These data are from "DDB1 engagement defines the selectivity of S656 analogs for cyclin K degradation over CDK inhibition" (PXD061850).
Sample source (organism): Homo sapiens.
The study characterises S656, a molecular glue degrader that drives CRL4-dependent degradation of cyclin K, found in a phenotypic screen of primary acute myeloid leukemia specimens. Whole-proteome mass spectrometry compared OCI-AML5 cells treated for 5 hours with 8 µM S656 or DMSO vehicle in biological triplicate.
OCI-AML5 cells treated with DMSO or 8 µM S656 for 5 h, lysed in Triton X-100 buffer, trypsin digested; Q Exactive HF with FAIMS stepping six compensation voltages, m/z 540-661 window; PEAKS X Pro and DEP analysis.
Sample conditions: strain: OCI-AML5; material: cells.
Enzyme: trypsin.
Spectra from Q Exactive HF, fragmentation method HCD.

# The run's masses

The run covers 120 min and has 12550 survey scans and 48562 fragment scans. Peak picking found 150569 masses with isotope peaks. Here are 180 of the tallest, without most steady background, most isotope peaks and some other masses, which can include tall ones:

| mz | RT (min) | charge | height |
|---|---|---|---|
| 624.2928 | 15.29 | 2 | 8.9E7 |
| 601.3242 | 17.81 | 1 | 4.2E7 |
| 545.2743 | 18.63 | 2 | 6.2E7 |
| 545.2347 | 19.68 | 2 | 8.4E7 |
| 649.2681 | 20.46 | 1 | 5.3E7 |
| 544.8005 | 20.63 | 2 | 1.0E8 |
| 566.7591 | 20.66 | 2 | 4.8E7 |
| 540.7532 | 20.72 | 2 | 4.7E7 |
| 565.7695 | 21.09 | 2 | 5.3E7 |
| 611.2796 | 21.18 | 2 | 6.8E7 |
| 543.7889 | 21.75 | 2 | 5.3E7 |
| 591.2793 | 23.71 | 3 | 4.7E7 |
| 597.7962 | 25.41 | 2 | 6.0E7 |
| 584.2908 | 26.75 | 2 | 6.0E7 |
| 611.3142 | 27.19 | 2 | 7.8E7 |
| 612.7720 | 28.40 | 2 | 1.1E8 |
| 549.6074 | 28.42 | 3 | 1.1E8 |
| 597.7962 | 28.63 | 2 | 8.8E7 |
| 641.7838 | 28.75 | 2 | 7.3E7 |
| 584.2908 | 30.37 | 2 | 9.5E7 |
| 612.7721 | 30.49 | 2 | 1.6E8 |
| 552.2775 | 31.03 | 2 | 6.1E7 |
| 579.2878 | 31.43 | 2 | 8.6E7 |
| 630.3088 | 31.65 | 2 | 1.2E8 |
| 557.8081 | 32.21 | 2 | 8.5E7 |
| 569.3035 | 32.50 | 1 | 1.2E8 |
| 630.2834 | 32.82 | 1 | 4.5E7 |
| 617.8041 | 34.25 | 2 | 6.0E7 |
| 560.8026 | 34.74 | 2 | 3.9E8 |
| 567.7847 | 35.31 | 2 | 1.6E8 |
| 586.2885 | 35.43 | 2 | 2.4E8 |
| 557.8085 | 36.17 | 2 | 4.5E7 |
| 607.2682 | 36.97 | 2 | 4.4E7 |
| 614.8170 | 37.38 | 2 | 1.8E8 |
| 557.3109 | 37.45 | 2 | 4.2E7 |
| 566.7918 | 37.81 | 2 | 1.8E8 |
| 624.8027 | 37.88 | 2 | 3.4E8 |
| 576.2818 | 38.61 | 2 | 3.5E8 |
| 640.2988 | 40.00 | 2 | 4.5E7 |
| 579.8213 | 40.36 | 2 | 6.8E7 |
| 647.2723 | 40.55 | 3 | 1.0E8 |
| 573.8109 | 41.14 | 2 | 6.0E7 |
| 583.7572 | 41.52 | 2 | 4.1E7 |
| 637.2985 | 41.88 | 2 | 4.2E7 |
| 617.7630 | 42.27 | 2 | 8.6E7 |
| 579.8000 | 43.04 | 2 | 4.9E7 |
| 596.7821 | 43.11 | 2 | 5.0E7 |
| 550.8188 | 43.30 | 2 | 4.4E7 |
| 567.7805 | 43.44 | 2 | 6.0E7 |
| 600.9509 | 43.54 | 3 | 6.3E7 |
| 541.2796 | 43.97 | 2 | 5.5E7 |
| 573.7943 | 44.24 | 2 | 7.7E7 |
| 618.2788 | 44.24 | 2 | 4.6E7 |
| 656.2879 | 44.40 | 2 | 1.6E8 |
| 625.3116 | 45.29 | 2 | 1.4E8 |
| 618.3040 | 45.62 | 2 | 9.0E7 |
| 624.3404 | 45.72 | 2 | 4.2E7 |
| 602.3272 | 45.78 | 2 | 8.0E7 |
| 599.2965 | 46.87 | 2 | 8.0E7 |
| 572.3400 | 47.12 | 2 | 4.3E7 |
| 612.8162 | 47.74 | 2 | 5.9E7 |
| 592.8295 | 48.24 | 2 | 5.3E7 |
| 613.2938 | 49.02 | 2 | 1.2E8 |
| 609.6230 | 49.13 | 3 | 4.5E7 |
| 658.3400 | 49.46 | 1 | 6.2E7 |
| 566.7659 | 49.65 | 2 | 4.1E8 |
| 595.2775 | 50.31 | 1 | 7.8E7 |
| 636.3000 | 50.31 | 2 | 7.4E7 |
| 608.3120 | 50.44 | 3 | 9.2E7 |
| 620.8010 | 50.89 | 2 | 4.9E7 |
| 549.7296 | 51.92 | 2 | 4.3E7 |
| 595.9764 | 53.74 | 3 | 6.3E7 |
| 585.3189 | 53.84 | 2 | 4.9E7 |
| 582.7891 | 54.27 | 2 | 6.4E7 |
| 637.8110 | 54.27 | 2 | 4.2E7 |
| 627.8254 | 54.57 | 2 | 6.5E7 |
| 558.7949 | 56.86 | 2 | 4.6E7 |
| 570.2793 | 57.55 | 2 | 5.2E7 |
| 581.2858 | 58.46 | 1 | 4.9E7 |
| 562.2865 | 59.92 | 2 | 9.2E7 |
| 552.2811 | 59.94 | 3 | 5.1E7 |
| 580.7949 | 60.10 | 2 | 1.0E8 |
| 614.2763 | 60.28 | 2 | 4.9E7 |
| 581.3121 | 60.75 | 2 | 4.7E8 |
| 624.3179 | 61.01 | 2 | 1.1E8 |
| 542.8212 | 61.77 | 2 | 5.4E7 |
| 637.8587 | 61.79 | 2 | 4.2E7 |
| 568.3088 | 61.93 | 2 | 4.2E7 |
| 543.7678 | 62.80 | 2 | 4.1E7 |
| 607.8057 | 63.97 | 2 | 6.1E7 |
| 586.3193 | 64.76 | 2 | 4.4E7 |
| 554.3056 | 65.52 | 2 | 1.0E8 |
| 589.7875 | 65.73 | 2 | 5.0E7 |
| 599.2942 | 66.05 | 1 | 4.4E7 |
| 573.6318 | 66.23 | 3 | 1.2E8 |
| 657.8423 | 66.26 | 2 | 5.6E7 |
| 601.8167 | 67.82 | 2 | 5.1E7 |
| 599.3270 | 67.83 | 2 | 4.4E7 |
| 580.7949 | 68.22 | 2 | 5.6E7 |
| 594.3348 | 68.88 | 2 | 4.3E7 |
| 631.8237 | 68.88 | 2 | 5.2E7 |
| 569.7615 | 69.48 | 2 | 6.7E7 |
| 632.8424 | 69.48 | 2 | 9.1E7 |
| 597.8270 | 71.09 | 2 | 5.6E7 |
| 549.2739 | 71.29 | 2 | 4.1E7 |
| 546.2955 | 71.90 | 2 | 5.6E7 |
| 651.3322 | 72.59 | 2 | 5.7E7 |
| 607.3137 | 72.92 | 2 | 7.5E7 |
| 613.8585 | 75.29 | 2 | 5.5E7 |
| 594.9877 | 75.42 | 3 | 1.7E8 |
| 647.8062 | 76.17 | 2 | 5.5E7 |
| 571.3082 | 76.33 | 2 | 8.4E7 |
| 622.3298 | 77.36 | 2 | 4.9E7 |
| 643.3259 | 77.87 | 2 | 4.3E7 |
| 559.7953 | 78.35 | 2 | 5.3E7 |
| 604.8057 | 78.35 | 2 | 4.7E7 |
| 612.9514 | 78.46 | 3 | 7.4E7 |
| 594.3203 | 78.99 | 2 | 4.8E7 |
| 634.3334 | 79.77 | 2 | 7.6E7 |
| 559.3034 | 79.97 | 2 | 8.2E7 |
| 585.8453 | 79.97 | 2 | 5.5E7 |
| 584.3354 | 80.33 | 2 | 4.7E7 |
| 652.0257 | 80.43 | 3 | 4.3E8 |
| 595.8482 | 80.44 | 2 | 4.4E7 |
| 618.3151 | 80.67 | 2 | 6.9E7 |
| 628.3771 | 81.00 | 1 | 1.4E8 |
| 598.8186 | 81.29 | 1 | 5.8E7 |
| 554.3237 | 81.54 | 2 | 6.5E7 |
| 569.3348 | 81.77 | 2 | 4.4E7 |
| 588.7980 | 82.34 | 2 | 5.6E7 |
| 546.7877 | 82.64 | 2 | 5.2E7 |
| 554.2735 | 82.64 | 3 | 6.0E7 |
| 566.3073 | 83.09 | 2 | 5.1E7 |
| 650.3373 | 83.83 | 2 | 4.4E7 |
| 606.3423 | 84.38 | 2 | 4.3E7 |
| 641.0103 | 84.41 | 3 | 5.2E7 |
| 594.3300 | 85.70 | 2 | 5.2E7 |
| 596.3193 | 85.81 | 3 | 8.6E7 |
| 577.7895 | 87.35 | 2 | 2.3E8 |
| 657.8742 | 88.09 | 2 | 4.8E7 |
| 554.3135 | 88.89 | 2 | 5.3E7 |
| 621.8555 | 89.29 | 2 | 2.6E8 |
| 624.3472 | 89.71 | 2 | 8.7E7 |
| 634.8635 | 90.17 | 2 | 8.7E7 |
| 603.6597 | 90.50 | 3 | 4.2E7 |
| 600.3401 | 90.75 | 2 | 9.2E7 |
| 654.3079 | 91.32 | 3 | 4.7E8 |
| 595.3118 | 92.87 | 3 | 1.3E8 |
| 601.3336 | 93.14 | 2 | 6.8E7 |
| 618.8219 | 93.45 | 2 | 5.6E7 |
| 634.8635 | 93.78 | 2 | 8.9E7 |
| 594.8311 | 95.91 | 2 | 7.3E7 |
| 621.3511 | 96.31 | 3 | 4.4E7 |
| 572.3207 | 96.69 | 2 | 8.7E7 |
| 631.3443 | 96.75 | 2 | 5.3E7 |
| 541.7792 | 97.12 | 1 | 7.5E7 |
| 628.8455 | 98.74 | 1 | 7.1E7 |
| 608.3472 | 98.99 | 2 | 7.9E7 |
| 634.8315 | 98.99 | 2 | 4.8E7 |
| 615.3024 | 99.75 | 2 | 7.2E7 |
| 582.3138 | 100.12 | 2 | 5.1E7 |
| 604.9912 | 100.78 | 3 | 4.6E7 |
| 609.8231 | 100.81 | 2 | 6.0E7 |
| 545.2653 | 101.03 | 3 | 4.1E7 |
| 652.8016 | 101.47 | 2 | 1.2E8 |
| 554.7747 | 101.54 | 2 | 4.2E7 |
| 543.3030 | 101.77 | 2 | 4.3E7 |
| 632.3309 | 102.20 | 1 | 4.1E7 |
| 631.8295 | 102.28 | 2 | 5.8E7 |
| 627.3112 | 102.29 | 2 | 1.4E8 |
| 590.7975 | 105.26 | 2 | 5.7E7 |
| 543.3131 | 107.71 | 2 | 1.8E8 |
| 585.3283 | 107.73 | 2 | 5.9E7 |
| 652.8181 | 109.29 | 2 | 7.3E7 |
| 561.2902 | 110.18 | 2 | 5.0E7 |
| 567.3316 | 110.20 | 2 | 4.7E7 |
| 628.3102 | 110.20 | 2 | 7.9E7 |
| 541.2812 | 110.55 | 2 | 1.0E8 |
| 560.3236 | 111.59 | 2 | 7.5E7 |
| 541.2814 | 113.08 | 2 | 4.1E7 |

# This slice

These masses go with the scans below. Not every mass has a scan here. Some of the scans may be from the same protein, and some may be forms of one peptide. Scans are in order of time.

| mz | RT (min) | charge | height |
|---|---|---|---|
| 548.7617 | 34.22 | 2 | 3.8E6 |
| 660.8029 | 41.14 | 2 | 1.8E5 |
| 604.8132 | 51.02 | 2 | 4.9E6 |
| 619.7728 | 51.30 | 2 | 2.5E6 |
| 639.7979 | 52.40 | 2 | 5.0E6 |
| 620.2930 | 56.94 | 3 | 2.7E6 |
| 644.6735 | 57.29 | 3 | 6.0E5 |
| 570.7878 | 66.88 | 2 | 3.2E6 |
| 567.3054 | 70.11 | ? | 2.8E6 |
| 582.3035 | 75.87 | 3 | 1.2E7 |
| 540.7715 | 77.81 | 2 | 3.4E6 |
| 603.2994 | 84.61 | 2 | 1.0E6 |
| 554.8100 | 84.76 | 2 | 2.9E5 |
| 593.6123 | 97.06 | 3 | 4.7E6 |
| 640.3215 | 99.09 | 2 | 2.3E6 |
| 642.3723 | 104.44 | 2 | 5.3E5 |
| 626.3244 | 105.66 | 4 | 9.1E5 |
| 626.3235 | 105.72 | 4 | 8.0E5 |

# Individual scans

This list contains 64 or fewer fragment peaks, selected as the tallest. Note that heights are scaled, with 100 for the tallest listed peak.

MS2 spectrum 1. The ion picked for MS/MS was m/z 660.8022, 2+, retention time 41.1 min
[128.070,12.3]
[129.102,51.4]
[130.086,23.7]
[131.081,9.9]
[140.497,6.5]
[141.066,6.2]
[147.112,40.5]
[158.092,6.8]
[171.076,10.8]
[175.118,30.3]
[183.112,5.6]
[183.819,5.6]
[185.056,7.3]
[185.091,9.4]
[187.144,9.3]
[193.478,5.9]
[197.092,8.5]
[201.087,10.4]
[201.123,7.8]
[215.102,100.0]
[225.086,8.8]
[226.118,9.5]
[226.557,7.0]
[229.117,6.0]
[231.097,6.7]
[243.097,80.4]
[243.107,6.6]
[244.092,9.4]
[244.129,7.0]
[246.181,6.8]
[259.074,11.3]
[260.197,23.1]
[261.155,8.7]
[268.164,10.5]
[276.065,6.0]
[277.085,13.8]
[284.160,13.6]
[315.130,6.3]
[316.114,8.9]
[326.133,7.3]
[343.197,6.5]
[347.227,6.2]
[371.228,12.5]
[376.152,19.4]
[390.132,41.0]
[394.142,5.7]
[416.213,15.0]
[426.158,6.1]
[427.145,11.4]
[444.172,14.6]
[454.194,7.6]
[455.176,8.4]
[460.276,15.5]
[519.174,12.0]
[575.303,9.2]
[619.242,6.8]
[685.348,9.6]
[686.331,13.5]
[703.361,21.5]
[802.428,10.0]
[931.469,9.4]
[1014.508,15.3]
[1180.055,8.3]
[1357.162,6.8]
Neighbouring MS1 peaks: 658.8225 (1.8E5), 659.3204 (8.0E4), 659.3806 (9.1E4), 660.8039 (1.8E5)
Fragment ions: 147.112 [y1+], 260.197 [y2+], 460.276 [y4+], 575.303 [y5+], 703.361 [y6+], 802.428 [y7+], 931.469 [y8+], 243.097 [b2+], 390.132 [b3+], 519.174 [b4+], 129.102 [y1-H2O+], 130.086 [y1-NH3+], 371.228 [y3-H2O+], 685.348 [y6-H2O+], 686.331 [y6-NH3+], 1014.508 [y9-CH4SO+], 225.086 [b2-H2O+], 326.133 [b3-CH4SO+], 455.176 [b4-CH4SO+], 215.102 [a2+], 201.087 [int(AE)], 201.123 [int(EV-CO)], 229.117 [int(EV)], 244.092 [int(QD)], 259.074 [int(EM(ox)-H2O)], 277.085 [int(EM(ox))], 315.130 [int(QDA)], 316.114 [int(DAE)], 376.152 [int(M(ox)EV)], 444.172 [int(QDAE)]
Assignment: (+26)-SEM(ox)EVQDAELK, 0.90

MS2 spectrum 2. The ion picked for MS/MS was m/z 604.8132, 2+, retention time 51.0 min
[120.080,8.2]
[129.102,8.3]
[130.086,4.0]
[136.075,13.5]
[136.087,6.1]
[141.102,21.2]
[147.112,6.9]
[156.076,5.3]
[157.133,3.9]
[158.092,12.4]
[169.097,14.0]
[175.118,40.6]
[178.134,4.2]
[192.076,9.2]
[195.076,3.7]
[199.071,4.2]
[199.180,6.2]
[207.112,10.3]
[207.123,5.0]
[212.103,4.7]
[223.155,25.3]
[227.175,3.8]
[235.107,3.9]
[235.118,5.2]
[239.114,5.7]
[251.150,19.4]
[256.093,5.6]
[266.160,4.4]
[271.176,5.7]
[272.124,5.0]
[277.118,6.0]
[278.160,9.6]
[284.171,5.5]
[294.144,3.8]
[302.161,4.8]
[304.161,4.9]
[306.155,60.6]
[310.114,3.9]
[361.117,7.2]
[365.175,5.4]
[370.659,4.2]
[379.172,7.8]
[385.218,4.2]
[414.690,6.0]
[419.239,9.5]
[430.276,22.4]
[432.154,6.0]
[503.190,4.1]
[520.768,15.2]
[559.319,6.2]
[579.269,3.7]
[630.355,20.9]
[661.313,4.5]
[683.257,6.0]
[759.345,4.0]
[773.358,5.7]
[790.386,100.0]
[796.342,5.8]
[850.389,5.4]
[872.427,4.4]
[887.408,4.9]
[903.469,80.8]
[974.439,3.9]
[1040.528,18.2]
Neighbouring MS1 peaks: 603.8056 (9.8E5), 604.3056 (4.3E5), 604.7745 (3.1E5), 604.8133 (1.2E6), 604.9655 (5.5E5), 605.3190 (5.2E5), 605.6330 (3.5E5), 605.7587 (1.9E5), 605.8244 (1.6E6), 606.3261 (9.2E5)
Fragment ions: 175.118 [y1+], 430.276 [y4+], 559.319 [y5+], 630.355 [y6+], 790.386 [y7+], 903.469 [y8+], 1040.528 [y9+], 520.768 [y9++], 169.097 [b2+], 306.155 [b3+], 419.239 [b4+], 579.269 [b5+], 850.389 [b8+], 158.092 [y1-NH3+], 271.176 [y2-NH3+], 773.358 [y7-NH3+], 141.102 [a2+], 278.160 [a3+], 223.155 [int(HL-CO)], 251.150 [int(HL)], 272.124 [int(AEA)], 361.117 [int(C(cam)AE)], 432.154 [int(C(cam)AEA)]
Assignment: (+26)-AAHLC(cam)AEAALR, 0.90

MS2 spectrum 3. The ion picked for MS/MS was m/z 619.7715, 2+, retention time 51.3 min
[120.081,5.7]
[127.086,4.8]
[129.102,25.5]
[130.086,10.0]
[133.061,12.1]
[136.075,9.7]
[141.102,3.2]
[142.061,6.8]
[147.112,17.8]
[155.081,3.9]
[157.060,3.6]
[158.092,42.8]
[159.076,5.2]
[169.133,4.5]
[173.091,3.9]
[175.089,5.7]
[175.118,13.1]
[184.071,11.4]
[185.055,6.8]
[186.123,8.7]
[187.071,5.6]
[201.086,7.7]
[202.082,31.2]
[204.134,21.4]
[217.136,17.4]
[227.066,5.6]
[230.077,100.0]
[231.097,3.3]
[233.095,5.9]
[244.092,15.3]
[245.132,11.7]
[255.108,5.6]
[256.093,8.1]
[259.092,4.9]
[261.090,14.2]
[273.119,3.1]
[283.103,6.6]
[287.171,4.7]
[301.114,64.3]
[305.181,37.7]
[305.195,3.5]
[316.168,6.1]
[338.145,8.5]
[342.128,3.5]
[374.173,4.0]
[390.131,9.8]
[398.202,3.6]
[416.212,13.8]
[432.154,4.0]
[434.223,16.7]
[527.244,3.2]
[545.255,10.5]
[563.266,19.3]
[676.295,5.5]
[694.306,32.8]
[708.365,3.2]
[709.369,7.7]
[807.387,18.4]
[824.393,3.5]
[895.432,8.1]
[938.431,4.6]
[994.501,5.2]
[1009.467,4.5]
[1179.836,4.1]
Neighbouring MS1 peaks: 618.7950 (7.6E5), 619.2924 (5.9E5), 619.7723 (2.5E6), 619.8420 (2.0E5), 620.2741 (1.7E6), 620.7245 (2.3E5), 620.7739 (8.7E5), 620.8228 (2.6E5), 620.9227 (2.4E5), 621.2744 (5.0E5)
Fragment ions: 147.112 [y1+], 204.134 [y2+], 305.181 [y3+], 434.223 [y4+], 563.266 [y5+], 694.306 [y6+], 807.387 [y7+], 938.431 [y8+], 1009.467 [y9+], 230.077 [b2+], 301.114 [b3+], 432.154 [b4+], 129.102 [y1-H2O+], 130.086 [y1-NH3+], 186.123 [y2-H2O+], 287.171 [y3-H2O+], 416.212 [y4-H2O+], 545.255 [y5-H2O+], 676.295 [y6-H2O+], 283.103 [b3-H2O+], 202.082 [a2+], 273.119 [a3+], 159.076 [int(TG)], 187.071 [int(DA)], 217.136 [int(MI-CO)], 231.097 [int(ET)], 233.095 [int(ME-CO)], 245.132 [int(MI)], 259.092 [int(EE)], 261.090 [int(ME)], 316.168 [int(AMI)], 374.173 [int(IME)], 390.131 [int(MEE)]
Assignment: (cam)-GDAMIMEETGK, 0.70

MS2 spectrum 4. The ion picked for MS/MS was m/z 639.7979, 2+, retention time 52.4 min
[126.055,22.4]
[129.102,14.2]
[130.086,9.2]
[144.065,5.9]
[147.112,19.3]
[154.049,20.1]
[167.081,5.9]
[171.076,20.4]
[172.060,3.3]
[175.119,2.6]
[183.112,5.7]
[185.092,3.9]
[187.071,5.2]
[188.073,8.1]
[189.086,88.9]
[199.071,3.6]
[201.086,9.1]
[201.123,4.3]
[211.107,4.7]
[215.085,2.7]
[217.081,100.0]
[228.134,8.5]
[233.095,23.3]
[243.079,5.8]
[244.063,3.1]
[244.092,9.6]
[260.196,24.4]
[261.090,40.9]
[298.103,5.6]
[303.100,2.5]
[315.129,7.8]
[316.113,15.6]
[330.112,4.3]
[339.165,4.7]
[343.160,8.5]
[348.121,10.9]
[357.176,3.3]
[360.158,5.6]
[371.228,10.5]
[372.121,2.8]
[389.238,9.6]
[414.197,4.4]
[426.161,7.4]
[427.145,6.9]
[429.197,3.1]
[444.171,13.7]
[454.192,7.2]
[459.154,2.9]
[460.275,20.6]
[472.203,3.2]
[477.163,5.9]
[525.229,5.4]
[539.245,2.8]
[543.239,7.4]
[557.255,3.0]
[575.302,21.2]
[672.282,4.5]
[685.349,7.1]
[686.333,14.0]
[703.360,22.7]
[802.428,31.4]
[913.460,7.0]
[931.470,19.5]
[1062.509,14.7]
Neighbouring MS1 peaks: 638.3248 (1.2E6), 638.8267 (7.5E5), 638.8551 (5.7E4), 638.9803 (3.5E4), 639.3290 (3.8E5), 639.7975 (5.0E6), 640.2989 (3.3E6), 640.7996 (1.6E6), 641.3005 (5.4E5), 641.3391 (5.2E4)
Relative to scan 1, this peptide measures about 42.01 Da lighter. The peaks in common include scan 1's y1+, y2+, y4+, y5+, y6+, y7+ and y8+. Moved by the same mass: scan 1's b3+ to 348.121, b4+ to 477.163.
Fragment ions: 147.112 [y1+], 260.196 [y2+], 389.238 [y3+], 460.275 [y4+], 575.302 [y5+], 703.360 [y6+], 802.428 [y7+], 931.470 [y8+], 1062.509 [y9+], 217.081 [b2+], 348.121 [b3+], 477.163 [b4+], 129.102 [y1-H2O+], 130.086 [y1-NH3+], 371.228 [y3-H2O+], 685.349 [y6-H2O+], 686.333 [y6-NH3+], 913.460 [y8-H2O+], 199.071 [b2-H2O+], 330.112 [b3-H2O+], 459.154 [b4-H2O+], 189.086 [a2+], 187.071 [int(DA)], 201.086 [int(AE)], 228.134 [int(VQ)], 233.095 [int(EM-CO)], 243.079 [int(EM-H2O)], 244.092 [int(QD)], 261.090 [int(EM)], 298.103 [int(DAE-H2O)], 315.129 [int(QDA)], 316.113 [int(DAE)], 339.165 [int(EVQ-H2O)], 343.160 [int(VQD)], 357.176 [int(EVQ)], 360.158 [int(MEV)], 414.197 [int(VQDA)], 429.197 [int(DAEL)], 444.171 [int(QDAE)], 472.203 [int(EVQD)]
Assignment: SEMEVQDAELK, 0.99

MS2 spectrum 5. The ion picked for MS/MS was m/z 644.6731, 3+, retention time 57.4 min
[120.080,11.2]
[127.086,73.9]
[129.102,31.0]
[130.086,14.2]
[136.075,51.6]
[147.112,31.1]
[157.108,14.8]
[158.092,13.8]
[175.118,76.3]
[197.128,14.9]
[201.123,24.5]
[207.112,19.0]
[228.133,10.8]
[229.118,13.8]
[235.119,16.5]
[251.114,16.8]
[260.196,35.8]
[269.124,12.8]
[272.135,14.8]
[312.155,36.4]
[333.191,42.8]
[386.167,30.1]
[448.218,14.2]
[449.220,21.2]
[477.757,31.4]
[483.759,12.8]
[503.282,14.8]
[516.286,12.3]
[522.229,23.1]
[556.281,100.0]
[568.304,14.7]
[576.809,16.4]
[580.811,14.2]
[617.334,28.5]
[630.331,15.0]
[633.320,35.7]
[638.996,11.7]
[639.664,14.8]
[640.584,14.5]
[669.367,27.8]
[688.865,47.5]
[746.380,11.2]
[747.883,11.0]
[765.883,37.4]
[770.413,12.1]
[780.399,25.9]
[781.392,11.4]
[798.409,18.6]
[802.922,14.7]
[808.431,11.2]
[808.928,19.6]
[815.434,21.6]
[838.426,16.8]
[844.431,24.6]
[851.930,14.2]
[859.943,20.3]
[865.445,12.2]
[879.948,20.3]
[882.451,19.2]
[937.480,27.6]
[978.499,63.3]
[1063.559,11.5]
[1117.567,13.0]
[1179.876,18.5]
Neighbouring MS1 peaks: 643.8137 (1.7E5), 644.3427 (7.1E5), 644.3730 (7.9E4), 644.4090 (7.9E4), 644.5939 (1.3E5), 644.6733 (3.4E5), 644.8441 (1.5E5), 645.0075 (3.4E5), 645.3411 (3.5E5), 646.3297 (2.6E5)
Fragment ions: 175.118 [y1+], 516.286 [y4+], 617.334 [y5+], 780.399 [y6+], 978.499 [y8+], 688.865 [y11++], 746.380 [y12++], 802.922 [y13++], 859.943 [y14++], 556.281 [b4+], 669.367 [b5+], 798.409 [b6+], 477.757 [b7++], 576.809 [b9++], 765.883 [b12++], 157.108 [y1-H2O+], 158.092 [y1-NH3+], 272.135 [y2-NH3+], 1117.567 [y9-NH3+], 937.480 [b7-NH3+], 770.413 [a6+], 638.996 [precursor-NH3+++], 201.123 [int(LD-CO)], 228.133 [int(NL)], 229.118 [int(LD)], 136.075 [immonium Y]
Assignment: (cam)-RNLDIERPTYTNLNR, 0.80

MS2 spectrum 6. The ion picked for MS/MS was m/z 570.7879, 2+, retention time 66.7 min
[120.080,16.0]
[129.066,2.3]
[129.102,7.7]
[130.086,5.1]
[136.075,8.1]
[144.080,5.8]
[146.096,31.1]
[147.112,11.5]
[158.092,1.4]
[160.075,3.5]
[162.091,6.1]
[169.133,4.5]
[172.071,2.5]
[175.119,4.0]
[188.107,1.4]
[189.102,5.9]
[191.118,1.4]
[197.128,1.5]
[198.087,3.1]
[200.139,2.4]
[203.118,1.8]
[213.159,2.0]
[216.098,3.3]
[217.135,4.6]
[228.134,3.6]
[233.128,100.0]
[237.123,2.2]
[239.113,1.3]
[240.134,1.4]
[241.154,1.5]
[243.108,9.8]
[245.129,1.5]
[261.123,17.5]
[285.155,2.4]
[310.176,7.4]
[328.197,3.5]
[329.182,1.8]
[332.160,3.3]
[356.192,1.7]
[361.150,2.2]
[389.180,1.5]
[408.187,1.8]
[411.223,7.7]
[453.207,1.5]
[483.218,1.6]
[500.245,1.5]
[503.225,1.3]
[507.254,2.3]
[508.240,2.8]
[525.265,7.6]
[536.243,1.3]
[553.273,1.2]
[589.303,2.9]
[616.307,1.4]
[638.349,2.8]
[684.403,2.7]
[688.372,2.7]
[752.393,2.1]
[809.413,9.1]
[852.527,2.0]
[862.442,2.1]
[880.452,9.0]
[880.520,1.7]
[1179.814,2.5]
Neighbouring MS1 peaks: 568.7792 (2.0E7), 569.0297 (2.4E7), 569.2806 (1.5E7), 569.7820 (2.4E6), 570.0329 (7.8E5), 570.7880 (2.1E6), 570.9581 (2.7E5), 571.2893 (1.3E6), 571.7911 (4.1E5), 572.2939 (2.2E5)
Fragment ions: 147.112 [y1+], 310.176 [y2+], 411.223 [y3+], 525.265 [y4+], 638.349 [y5+], 752.393 [y6+], 809.413 [y7+], 880.452 [y8+], 261.123 [b2+], 332.160 [b3+], 389.180 [b4+], 503.225 [b5+], 616.307 [b6+], 129.102 [y1-H2O+], 130.086 [y1-NH3+], 507.254 [y4-H2O+], 508.240 [y4-NH3+], 862.442 [y8-H2O+], 233.128 [a2+], 129.066 [int(AG)], 172.071 [int(GN)], 198.087 [int(NT-H2O)], 200.139 [int(NL-CO)], 216.098 [int(NT)], 228.134 [int(NL)], 243.108 [int(AGN)], 285.155 [int(GNL)], 329.182 [int(LNT)], 356.192 [int(AGNL)], 120.080 [immonium F], 136.075 [immonium Y]
Assignment: (+26)-SFAGNLNTYK, 0.85

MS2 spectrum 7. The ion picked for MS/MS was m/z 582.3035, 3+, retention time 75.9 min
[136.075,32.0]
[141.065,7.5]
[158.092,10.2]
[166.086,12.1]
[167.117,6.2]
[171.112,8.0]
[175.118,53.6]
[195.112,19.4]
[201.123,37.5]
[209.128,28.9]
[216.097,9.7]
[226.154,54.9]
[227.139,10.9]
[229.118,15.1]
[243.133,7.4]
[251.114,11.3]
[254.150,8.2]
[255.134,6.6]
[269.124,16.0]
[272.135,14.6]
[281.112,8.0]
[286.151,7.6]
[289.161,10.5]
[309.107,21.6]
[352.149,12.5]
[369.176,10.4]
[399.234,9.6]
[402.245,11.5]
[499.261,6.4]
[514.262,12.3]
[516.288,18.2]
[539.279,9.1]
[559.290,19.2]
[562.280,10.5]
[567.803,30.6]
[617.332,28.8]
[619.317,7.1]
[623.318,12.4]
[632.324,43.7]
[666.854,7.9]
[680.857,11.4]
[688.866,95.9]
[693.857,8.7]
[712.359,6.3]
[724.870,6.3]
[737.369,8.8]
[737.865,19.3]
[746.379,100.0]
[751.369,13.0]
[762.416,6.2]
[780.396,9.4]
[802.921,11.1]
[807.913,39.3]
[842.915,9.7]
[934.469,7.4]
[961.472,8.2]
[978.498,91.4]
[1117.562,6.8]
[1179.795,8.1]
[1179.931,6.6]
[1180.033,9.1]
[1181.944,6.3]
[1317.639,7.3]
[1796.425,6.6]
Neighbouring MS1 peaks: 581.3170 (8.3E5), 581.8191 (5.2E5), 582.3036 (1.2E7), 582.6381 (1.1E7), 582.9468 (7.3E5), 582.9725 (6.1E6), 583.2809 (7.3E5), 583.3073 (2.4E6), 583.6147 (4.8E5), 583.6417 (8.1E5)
Fragment ions: 175.118 [y1+], 289.161 [y2+], 402.245 [y3+], 516.288 [y4+], 617.332 [y5+], 780.396 [y6+], 978.498 [y8+], 567.803 [y9++], 632.324 [y10++], 688.866 [y11++], 746.379 [y12++], 802.921 [y13++], 141.065 [b1+], 254.150 [b2+], 369.176 [b3+], 158.092 [y1-NH3+], 272.135 [y2-NH3+], 499.261 [y4-NH3+], 961.472 [y8-NH3+], 1117.562 [y9-NH3+], 559.290 [y9-NH3++], 623.318 [y10-H2O++], 737.369 [y12-H2O++], 737.865 [y12-NH3++], 352.149 [b3-NH3+], 226.154 [a2+], 201.123 [int(LD-CO)], 216.097 [int(TN)], 229.118 [int(LD)], 243.133 [int(IE)], 286.151 [int(ER)], 399.234 [int(IER)], 514.262 [int(DIER)], 136.075 [immonium Y]
Assignment: (+26)-NLDIERPTYTNLNR, 0.90

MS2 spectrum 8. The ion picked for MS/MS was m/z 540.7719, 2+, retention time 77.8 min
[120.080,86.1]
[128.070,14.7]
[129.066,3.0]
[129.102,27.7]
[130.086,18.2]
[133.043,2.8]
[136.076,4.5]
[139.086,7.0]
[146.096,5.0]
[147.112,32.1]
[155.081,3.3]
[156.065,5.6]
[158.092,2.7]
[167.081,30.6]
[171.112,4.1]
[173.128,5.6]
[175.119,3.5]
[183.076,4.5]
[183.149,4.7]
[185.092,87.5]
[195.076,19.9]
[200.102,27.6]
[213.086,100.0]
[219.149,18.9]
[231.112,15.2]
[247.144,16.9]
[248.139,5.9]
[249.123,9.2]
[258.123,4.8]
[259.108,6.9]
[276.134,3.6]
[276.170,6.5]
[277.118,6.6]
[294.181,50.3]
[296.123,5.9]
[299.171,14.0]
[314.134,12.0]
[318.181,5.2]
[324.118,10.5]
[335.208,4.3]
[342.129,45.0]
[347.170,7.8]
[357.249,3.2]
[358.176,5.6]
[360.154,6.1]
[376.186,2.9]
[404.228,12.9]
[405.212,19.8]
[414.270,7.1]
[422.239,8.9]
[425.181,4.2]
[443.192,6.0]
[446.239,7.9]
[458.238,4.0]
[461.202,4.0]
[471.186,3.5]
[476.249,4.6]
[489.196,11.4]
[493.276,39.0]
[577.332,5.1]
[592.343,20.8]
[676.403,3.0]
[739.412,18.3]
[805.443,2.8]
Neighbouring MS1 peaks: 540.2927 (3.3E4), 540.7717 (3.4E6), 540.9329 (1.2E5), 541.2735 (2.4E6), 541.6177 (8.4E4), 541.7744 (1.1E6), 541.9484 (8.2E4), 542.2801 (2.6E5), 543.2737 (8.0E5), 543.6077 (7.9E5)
Fragment ions: 147.112 [y1+], 294.181 [y2+], 422.239 [y3+], 493.276 [y4+], 247.144 [y4++], 592.343 [y5+], 739.412 [y6+], 156.065 [b1+], 213.086 [b2+], 342.129 [b3+], 489.196 [b4+], 129.102 [y1-H2O+], 130.086 [y1-NH3+], 276.170 [y2-H2O+], 404.228 [y3-H2O+], 405.212 [y3-NH3+], 476.249 [y4-NH3+], 195.076 [b2-H2O+], 324.118 [b3-H2O+], 471.186 [b4-H2O+], 128.070 [a1+], 185.092 [a2+], 314.134 [a3+], 461.202 [a4+], 171.112 [int(VA)], 200.102 [int(AQ)], 248.139 [int(QF-CO)], 249.123 [int(EF-CO)], 259.108 [int(EF-H2O)], 276.134 [int(QF)], 277.118 [int(EF)], 299.171 [int(VAQ)], 318.181 [int(FVA)], 347.170 [int(AQF)], 358.176 [int(EFV-H2O)], 376.186 [int(EFV)], 446.239 [int(FVAQ)], 120.080 [immonium F]
Assignment: (+26)-EGEFVAQFK, 0.90

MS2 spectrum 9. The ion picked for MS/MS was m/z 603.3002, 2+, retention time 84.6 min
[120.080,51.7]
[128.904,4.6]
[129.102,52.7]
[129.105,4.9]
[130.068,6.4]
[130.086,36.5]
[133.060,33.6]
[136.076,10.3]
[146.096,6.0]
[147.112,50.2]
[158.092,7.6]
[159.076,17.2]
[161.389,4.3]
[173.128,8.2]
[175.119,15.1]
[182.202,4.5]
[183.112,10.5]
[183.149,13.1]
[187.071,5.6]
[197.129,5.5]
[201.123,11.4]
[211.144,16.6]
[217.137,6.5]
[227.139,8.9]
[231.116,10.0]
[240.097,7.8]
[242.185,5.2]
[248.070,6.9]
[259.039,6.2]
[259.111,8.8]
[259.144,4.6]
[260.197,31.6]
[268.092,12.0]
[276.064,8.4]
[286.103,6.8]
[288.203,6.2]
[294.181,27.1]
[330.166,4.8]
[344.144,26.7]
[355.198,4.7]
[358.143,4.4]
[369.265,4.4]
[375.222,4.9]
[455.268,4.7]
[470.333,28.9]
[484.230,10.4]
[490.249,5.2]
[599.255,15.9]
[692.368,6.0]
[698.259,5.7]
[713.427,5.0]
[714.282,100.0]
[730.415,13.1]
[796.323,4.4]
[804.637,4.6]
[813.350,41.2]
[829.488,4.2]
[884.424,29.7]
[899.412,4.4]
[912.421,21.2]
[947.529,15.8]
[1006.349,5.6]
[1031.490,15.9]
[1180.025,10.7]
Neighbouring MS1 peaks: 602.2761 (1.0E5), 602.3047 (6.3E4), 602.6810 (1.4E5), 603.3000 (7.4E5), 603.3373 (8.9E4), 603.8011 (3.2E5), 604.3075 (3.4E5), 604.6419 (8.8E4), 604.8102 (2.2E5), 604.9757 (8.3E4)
Fragment ions: 147.112 [y1+], 294.181 [y2+], 484.230 [b3+], 599.255 [b4+], 714.282 [b5+], 813.350 [b6+], 912.421 [b7+], 129.102 [y1-H2O+], 130.086 [y1-NH3+], 796.323 [b6-NH3+], 884.424 [a7+], 120.080 [immonium F]
Assignment: (+26)-RWDDDVVFK, 0.75

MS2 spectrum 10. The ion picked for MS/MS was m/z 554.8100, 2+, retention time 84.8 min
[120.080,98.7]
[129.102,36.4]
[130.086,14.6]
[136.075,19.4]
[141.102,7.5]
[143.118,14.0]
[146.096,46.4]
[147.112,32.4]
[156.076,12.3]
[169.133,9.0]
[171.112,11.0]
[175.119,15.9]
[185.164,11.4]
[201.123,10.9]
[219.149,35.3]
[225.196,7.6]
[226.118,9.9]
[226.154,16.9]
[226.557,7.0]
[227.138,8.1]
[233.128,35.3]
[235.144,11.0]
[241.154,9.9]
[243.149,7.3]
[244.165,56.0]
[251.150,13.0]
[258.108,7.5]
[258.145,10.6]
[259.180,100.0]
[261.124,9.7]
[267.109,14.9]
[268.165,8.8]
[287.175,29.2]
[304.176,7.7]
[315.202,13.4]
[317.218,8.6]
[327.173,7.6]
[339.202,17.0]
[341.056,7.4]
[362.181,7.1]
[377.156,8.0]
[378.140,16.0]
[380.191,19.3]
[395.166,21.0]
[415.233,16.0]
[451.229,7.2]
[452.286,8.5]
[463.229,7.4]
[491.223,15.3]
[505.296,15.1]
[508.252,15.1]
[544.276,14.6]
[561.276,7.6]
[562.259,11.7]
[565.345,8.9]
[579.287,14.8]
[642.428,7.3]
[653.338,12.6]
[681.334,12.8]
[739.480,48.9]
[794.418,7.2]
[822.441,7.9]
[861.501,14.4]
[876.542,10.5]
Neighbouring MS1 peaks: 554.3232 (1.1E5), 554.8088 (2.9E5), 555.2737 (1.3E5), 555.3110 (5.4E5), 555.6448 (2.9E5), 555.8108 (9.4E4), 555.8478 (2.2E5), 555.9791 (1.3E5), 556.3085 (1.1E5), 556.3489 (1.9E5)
Fragment ions: 147.112 [y1+], 244.165 [y2+], 315.202 [y3+], 565.345 [y5+], 822.441 [y7+], 287.175 [b2+], 415.233 [b3+], 544.276 [b4+], 681.334 [b5+], 794.418 [b6+], 129.102 [y1-H2O+], 130.086 [y1-NH3+], 226.154 [y2-H2O+], 227.138 [y2-NH3+], 146.096 [a1+], 259.180 [a2+], 653.338 [a5+], 251.150 [int(HL)], 258.108 [int(QE)], 267.109 [int(EH)], 362.181 [int(EHL-H2O)], 377.156 [int(QEH-H2O)], 380.191 [int(EHL)], 395.166 [int(QEH)], 451.229 [int(EHLA)], 508.252 [int(LQEH)], 120.080 [immonium F]
Assignment: (+26)-FLQEHLAPK, 0.90

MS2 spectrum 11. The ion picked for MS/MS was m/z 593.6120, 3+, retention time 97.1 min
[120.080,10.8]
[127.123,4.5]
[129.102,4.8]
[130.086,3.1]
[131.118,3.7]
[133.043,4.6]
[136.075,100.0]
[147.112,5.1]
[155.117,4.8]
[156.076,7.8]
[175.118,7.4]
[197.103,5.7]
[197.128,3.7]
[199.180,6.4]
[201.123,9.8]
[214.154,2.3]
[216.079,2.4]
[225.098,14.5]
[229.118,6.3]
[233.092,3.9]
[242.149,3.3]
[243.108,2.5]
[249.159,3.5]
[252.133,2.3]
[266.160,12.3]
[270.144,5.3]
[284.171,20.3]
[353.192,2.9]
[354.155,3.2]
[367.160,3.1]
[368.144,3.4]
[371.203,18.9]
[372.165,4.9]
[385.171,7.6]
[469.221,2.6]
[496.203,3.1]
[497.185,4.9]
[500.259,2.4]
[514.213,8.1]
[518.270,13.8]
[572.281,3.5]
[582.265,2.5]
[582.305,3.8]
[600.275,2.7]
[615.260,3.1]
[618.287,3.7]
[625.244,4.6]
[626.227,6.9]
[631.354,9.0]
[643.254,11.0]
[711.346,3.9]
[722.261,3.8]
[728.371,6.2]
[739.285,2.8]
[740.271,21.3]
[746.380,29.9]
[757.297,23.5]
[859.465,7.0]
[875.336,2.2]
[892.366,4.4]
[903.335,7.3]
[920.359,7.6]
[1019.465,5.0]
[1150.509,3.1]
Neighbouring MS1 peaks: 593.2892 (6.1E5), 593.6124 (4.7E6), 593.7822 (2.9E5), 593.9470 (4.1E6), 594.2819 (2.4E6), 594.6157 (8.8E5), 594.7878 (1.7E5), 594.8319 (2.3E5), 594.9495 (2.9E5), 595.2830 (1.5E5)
Fragment ions: 147.112 [y1+], 284.171 [y2+], 371.203 [y3+], 518.270 [y4+], 631.354 [y5+], 746.380 [y6+], 859.465 [y7+], 155.117 [b1+], 270.144 [b2+], 385.171 [b3+], 514.213 [b4+], 643.254 [b5+], 757.297 [b6+], 920.359 [b7+], 129.102 [y1-H2O+], 130.086 [y1-NH3+], 266.160 [y2-H2O+], 353.192 [y3-H2O+], 500.259 [y4-H2O+], 728.371 [y6-H2O+], 252.133 [b2-H2O+], 367.160 [b3-H2O+], 368.144 [b3-NH3+], 496.203 [b4-H2O+], 497.185 [b4-NH3+], 625.244 [b5-H2O+], 626.227 [b5-NH3+], 739.285 [b6-H2O+], 740.271 [b6-NH3+], 903.335 [b7-NH3+], 127.123 [a1+], 242.149 [a2+], 615.260 [a5+], 892.366 [a7+], 197.103 [int(SH-CO)], 201.123 [int(LD-CO)], 225.098 [int(SH)], 229.118 [int(LD)], 354.155 [int(FSH-H2O)], 372.165 [int(FSH)], 120.080 [immonium F], 136.075 [immonium Y]
Assignment: (+26)-KDDEENYLDLFSHK, 0.90

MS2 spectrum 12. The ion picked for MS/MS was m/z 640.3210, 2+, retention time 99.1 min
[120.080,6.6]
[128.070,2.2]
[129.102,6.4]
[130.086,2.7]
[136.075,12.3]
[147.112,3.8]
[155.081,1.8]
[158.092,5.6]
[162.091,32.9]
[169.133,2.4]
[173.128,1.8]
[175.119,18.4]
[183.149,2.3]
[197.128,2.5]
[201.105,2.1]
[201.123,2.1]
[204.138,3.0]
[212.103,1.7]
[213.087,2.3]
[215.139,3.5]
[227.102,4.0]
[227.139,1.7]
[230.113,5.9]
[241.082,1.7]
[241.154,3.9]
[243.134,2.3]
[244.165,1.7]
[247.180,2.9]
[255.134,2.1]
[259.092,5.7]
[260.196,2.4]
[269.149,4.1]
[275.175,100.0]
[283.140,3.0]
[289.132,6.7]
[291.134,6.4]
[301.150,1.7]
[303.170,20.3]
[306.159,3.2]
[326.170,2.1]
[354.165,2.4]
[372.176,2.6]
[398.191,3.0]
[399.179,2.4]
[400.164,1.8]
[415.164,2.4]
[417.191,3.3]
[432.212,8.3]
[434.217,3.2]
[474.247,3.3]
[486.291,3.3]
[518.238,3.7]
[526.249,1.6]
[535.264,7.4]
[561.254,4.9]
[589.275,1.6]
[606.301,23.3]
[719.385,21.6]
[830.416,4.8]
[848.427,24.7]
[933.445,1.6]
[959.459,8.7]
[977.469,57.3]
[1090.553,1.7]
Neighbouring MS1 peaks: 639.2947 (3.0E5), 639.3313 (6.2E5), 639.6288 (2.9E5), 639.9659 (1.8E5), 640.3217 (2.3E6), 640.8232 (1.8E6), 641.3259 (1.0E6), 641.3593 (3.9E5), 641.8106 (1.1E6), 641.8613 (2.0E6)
Fragment ions: 175.119 [y1+], 306.159 [y2+], 434.217 [y3+], 535.264 [y4+], 606.301 [y5+], 719.385 [y6+], 848.427 [y7+], 977.469 [y8+], 1090.553 [y9+], 303.170 [b2+], 432.212 [b3+], 561.254 [b4+], 158.092 [y1-NH3+], 289.132 [y2-NH3+], 417.191 [y3-NH3+], 518.238 [y4-NH3+], 589.275 [y5-NH3+], 830.416 [y7-H2O+], 959.459 [y8-H2O+], 162.091 [a1+], 275.175 [a2+], 212.103 [int(TQ-H2O)], 215.139 [int(LE-CO)], 230.113 [int(TQ)], 241.082 [int(EE-H2O)], 243.134 [int(LE)], 259.092 [int(EE)], 283.140 [int(ATQ-H2O)], 301.150 [int(ATQ)], 354.165 [int(LEE-H2O)], 372.176 [int(LEE)], 136.075 [immonium Y]
Assignment: (+26)-YLEEIATQMR, 0.85

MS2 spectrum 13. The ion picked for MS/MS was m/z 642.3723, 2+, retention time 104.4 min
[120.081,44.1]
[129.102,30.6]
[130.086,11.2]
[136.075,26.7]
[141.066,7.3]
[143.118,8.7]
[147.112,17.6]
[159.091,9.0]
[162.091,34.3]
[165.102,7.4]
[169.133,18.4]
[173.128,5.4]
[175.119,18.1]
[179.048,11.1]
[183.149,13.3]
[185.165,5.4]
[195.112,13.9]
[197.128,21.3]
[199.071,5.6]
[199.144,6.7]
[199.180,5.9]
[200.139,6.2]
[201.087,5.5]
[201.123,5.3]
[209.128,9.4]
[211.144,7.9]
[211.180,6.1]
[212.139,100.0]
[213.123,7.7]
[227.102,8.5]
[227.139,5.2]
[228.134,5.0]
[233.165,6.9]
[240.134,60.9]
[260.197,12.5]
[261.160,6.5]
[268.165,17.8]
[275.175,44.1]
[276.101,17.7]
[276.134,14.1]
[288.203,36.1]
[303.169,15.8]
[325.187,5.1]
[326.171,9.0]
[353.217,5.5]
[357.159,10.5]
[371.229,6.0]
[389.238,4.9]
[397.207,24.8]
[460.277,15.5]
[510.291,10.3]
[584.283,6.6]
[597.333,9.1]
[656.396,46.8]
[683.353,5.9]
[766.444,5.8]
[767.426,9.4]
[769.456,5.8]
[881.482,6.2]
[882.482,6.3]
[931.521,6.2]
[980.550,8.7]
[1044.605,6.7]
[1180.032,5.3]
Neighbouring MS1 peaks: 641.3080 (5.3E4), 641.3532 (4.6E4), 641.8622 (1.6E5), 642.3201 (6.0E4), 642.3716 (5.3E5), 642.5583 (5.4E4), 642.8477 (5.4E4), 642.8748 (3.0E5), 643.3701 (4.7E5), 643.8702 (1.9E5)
Fragment ions: 147.112 [y1+], 260.197 [y2+], 389.238 [y3+], 460.277 [y4+], 656.396 [y6+], 931.521 [y8+], 1044.605 [y9+], 141.066 [b1+], 240.134 [b2+], 353.217 [b3+], 129.102 [y1-H2O+], 130.086 [y1-NH3+], 371.229 [y3-H2O+], 766.444 [y7-H2O+], 767.426 [y7-NH3+], 212.139 [a2+], 268.165 [int(PVA)], 325.187 [int(QPV)], 397.207 [int(PVAE)], 510.291 [int(PVAEL)], 120.081 [immonium F]
Assignment: (+26)-NVIFQPVAELK, 0.85

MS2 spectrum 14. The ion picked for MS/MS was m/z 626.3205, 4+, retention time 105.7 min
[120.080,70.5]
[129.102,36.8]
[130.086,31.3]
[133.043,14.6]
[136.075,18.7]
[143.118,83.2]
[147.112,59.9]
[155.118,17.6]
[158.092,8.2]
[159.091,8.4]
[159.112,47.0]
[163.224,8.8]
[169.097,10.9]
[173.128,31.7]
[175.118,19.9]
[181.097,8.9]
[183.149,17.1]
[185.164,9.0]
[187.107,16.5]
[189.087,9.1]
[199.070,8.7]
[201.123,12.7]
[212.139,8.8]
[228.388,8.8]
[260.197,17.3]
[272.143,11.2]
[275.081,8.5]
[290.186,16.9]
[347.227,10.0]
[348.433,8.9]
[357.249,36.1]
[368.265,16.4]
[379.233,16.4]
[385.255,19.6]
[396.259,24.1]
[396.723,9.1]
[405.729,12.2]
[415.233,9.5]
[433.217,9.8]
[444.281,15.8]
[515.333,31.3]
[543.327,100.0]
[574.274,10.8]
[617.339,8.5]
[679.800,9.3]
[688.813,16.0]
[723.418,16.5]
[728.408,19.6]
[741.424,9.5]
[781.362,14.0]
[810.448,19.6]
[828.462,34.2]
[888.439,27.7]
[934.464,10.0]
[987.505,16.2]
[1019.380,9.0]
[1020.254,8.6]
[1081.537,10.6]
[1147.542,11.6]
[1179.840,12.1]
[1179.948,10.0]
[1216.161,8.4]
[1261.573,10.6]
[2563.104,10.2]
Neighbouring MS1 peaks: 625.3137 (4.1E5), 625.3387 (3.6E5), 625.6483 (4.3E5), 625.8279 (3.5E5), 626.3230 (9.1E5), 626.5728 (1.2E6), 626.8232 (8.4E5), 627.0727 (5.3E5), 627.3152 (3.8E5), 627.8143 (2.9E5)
Fragment ions: 147.112 [y1+], 260.197 [y2+], 357.249 [y3+], 444.281 [y4+], 728.408 [y6+], 888.439 [y7+], 987.505 [y8+], 1147.542 [y9+], 574.274 [y9++], 1261.573 [y10+], 781.362 [y13++], 155.118 [b1+], 212.139 [b2+], 396.259 [b4+], 543.327 [b5+], 741.424 [b7+], 828.462 [b8+], 129.102 [y1-H2O+], 130.086 [y1-NH3+], 679.800 [y11-NH3++], 379.233 [b4-NH3+], 723.418 [b7-H2O+], 810.448 [b8-H2O+], 405.729 [b8-H2O++], 368.265 [a4+], 515.333 [a5+], 159.112 [int(SV-CO)], 169.097 [int(SV-H2O)], 173.128 [int(SI-CO)], 187.107 [int(SV)], 189.087 [int(TS)], 201.123 [int(SI)], 275.081 [int(NC(cam))], 120.080 [immonium F], 133.043 [immonium C(cam)]
Assignment: (+26)-KGIAFPTSISVNNC(cam)VC(cam)HFSPLK, 0.90

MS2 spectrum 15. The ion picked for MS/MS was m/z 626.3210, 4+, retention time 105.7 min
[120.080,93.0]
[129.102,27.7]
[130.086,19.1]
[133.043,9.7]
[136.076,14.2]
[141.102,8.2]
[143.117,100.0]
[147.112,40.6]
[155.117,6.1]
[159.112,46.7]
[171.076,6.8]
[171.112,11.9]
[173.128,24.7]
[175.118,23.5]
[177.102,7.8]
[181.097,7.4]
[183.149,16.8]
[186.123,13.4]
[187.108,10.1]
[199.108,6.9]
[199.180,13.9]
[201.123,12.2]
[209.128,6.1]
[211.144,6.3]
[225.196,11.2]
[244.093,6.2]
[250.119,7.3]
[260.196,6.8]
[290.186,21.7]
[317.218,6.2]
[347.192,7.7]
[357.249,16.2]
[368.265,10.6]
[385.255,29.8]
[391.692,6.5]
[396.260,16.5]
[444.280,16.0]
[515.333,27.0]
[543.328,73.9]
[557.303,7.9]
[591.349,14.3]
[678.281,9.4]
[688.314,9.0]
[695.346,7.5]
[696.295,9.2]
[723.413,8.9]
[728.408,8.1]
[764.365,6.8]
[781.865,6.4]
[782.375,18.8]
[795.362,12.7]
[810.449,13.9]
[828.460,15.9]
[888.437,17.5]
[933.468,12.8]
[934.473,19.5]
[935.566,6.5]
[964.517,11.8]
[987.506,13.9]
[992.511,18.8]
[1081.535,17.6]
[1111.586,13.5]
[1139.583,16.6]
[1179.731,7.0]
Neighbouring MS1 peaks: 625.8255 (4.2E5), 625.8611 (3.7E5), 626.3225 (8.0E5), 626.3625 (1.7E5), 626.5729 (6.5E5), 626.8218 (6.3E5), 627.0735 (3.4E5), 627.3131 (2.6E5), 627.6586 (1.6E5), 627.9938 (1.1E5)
Same precursor as scan 14 and at about the same time. The peaks in common include scan 14's b8+, y1+, y2+, y3+, y4+, y6+, y7+ and y8+.
Fragment ions: 147.112 [y1+], 260.196 [y2+], 357.249 [y3+], 444.280 [y4+], 591.349 [y5+], 728.408 [y6+], 888.437 [y7+], 987.506 [y8+], 688.314 [y11++], 155.117 [b1+], 396.260 [b4+], 543.328 [b5+], 828.460 [b8+], 129.102 [y1-H2O+], 130.086 [y1-NH3+], 723.413 [b7-H2O+], 810.449 [b8-H2O+], 368.265 [a4+], 515.333 [a5+], 120.080 [immonium F], 133.043 [immonium C(cam)]
Assignment: (+26)-KGIAFPTSISVNNC(cam)VC(cam)HFSPLK, 0.85

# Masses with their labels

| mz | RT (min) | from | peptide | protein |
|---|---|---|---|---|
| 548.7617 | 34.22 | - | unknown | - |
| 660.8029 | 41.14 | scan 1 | (+26)-SEM(ox)EVQDAELK | PA2G4 |
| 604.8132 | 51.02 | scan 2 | (+26)-AAHLC(cam)AEAALR | PA2G4 |
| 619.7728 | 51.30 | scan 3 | (cam)-GDAMIMEETGK (uncertain) | PA2G4, if the peptide is right |
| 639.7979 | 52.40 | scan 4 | SEMEVQDAELK | PA2G4 |
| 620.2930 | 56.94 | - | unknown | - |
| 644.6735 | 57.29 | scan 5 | (cam)-RNLDIERPTYTNLNR (uncertain) | TUBA1A (or a close relative), if the peptide is right |
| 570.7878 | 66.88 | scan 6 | (+26)-SFAGNLNTYK | PFKP |
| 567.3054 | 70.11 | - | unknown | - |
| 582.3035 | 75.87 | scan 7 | (+26)-NLDIERPTYTNLNR | TUBA1A (or a close relative) |
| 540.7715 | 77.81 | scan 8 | (+26)-EGEFVAQFK | PA2G4 |
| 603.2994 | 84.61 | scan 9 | (+26)-RWDDDVVFK (uncertain) | CWC15, if the peptide is right |
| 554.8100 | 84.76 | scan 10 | (+26)-FLQEHLAPK | IVD |
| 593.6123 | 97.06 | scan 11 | (+26)-KDDEENYLDLFSHK | KHDRBS1 |
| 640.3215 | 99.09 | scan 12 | (+26)-YLEEIATQMR | PFKP |
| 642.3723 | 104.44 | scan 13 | (+26)-NVIFQPVAELK | PFKP |
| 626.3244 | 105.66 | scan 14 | (+26)-KGIAFPTSISVNNC(cam)VC(cam)HFSPLK | PA2G4 |
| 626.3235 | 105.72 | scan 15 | (+26)-KGIAFPTSISVNNC(cam)VC(cam)HFSPLK | PA2G4 |

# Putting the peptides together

- Scans 1, 2, 4, 8, 14 and 15: 4 peptides of Proliferation-associated protein 2G4 (PA2G4, Q9UQ80). These scans cover residues 72-93, 145-155, 312-320 and 345-355 of its 394 residues. Scan 3 may belong here too.
- Scans 6, 12 and 13: 3 peptides of ATP-dependent 6-phosphofructokinase, platelet type (PFKP, Q01813). These scans cover residues 386-395, 487-496 and 726-736 of its 784 residues.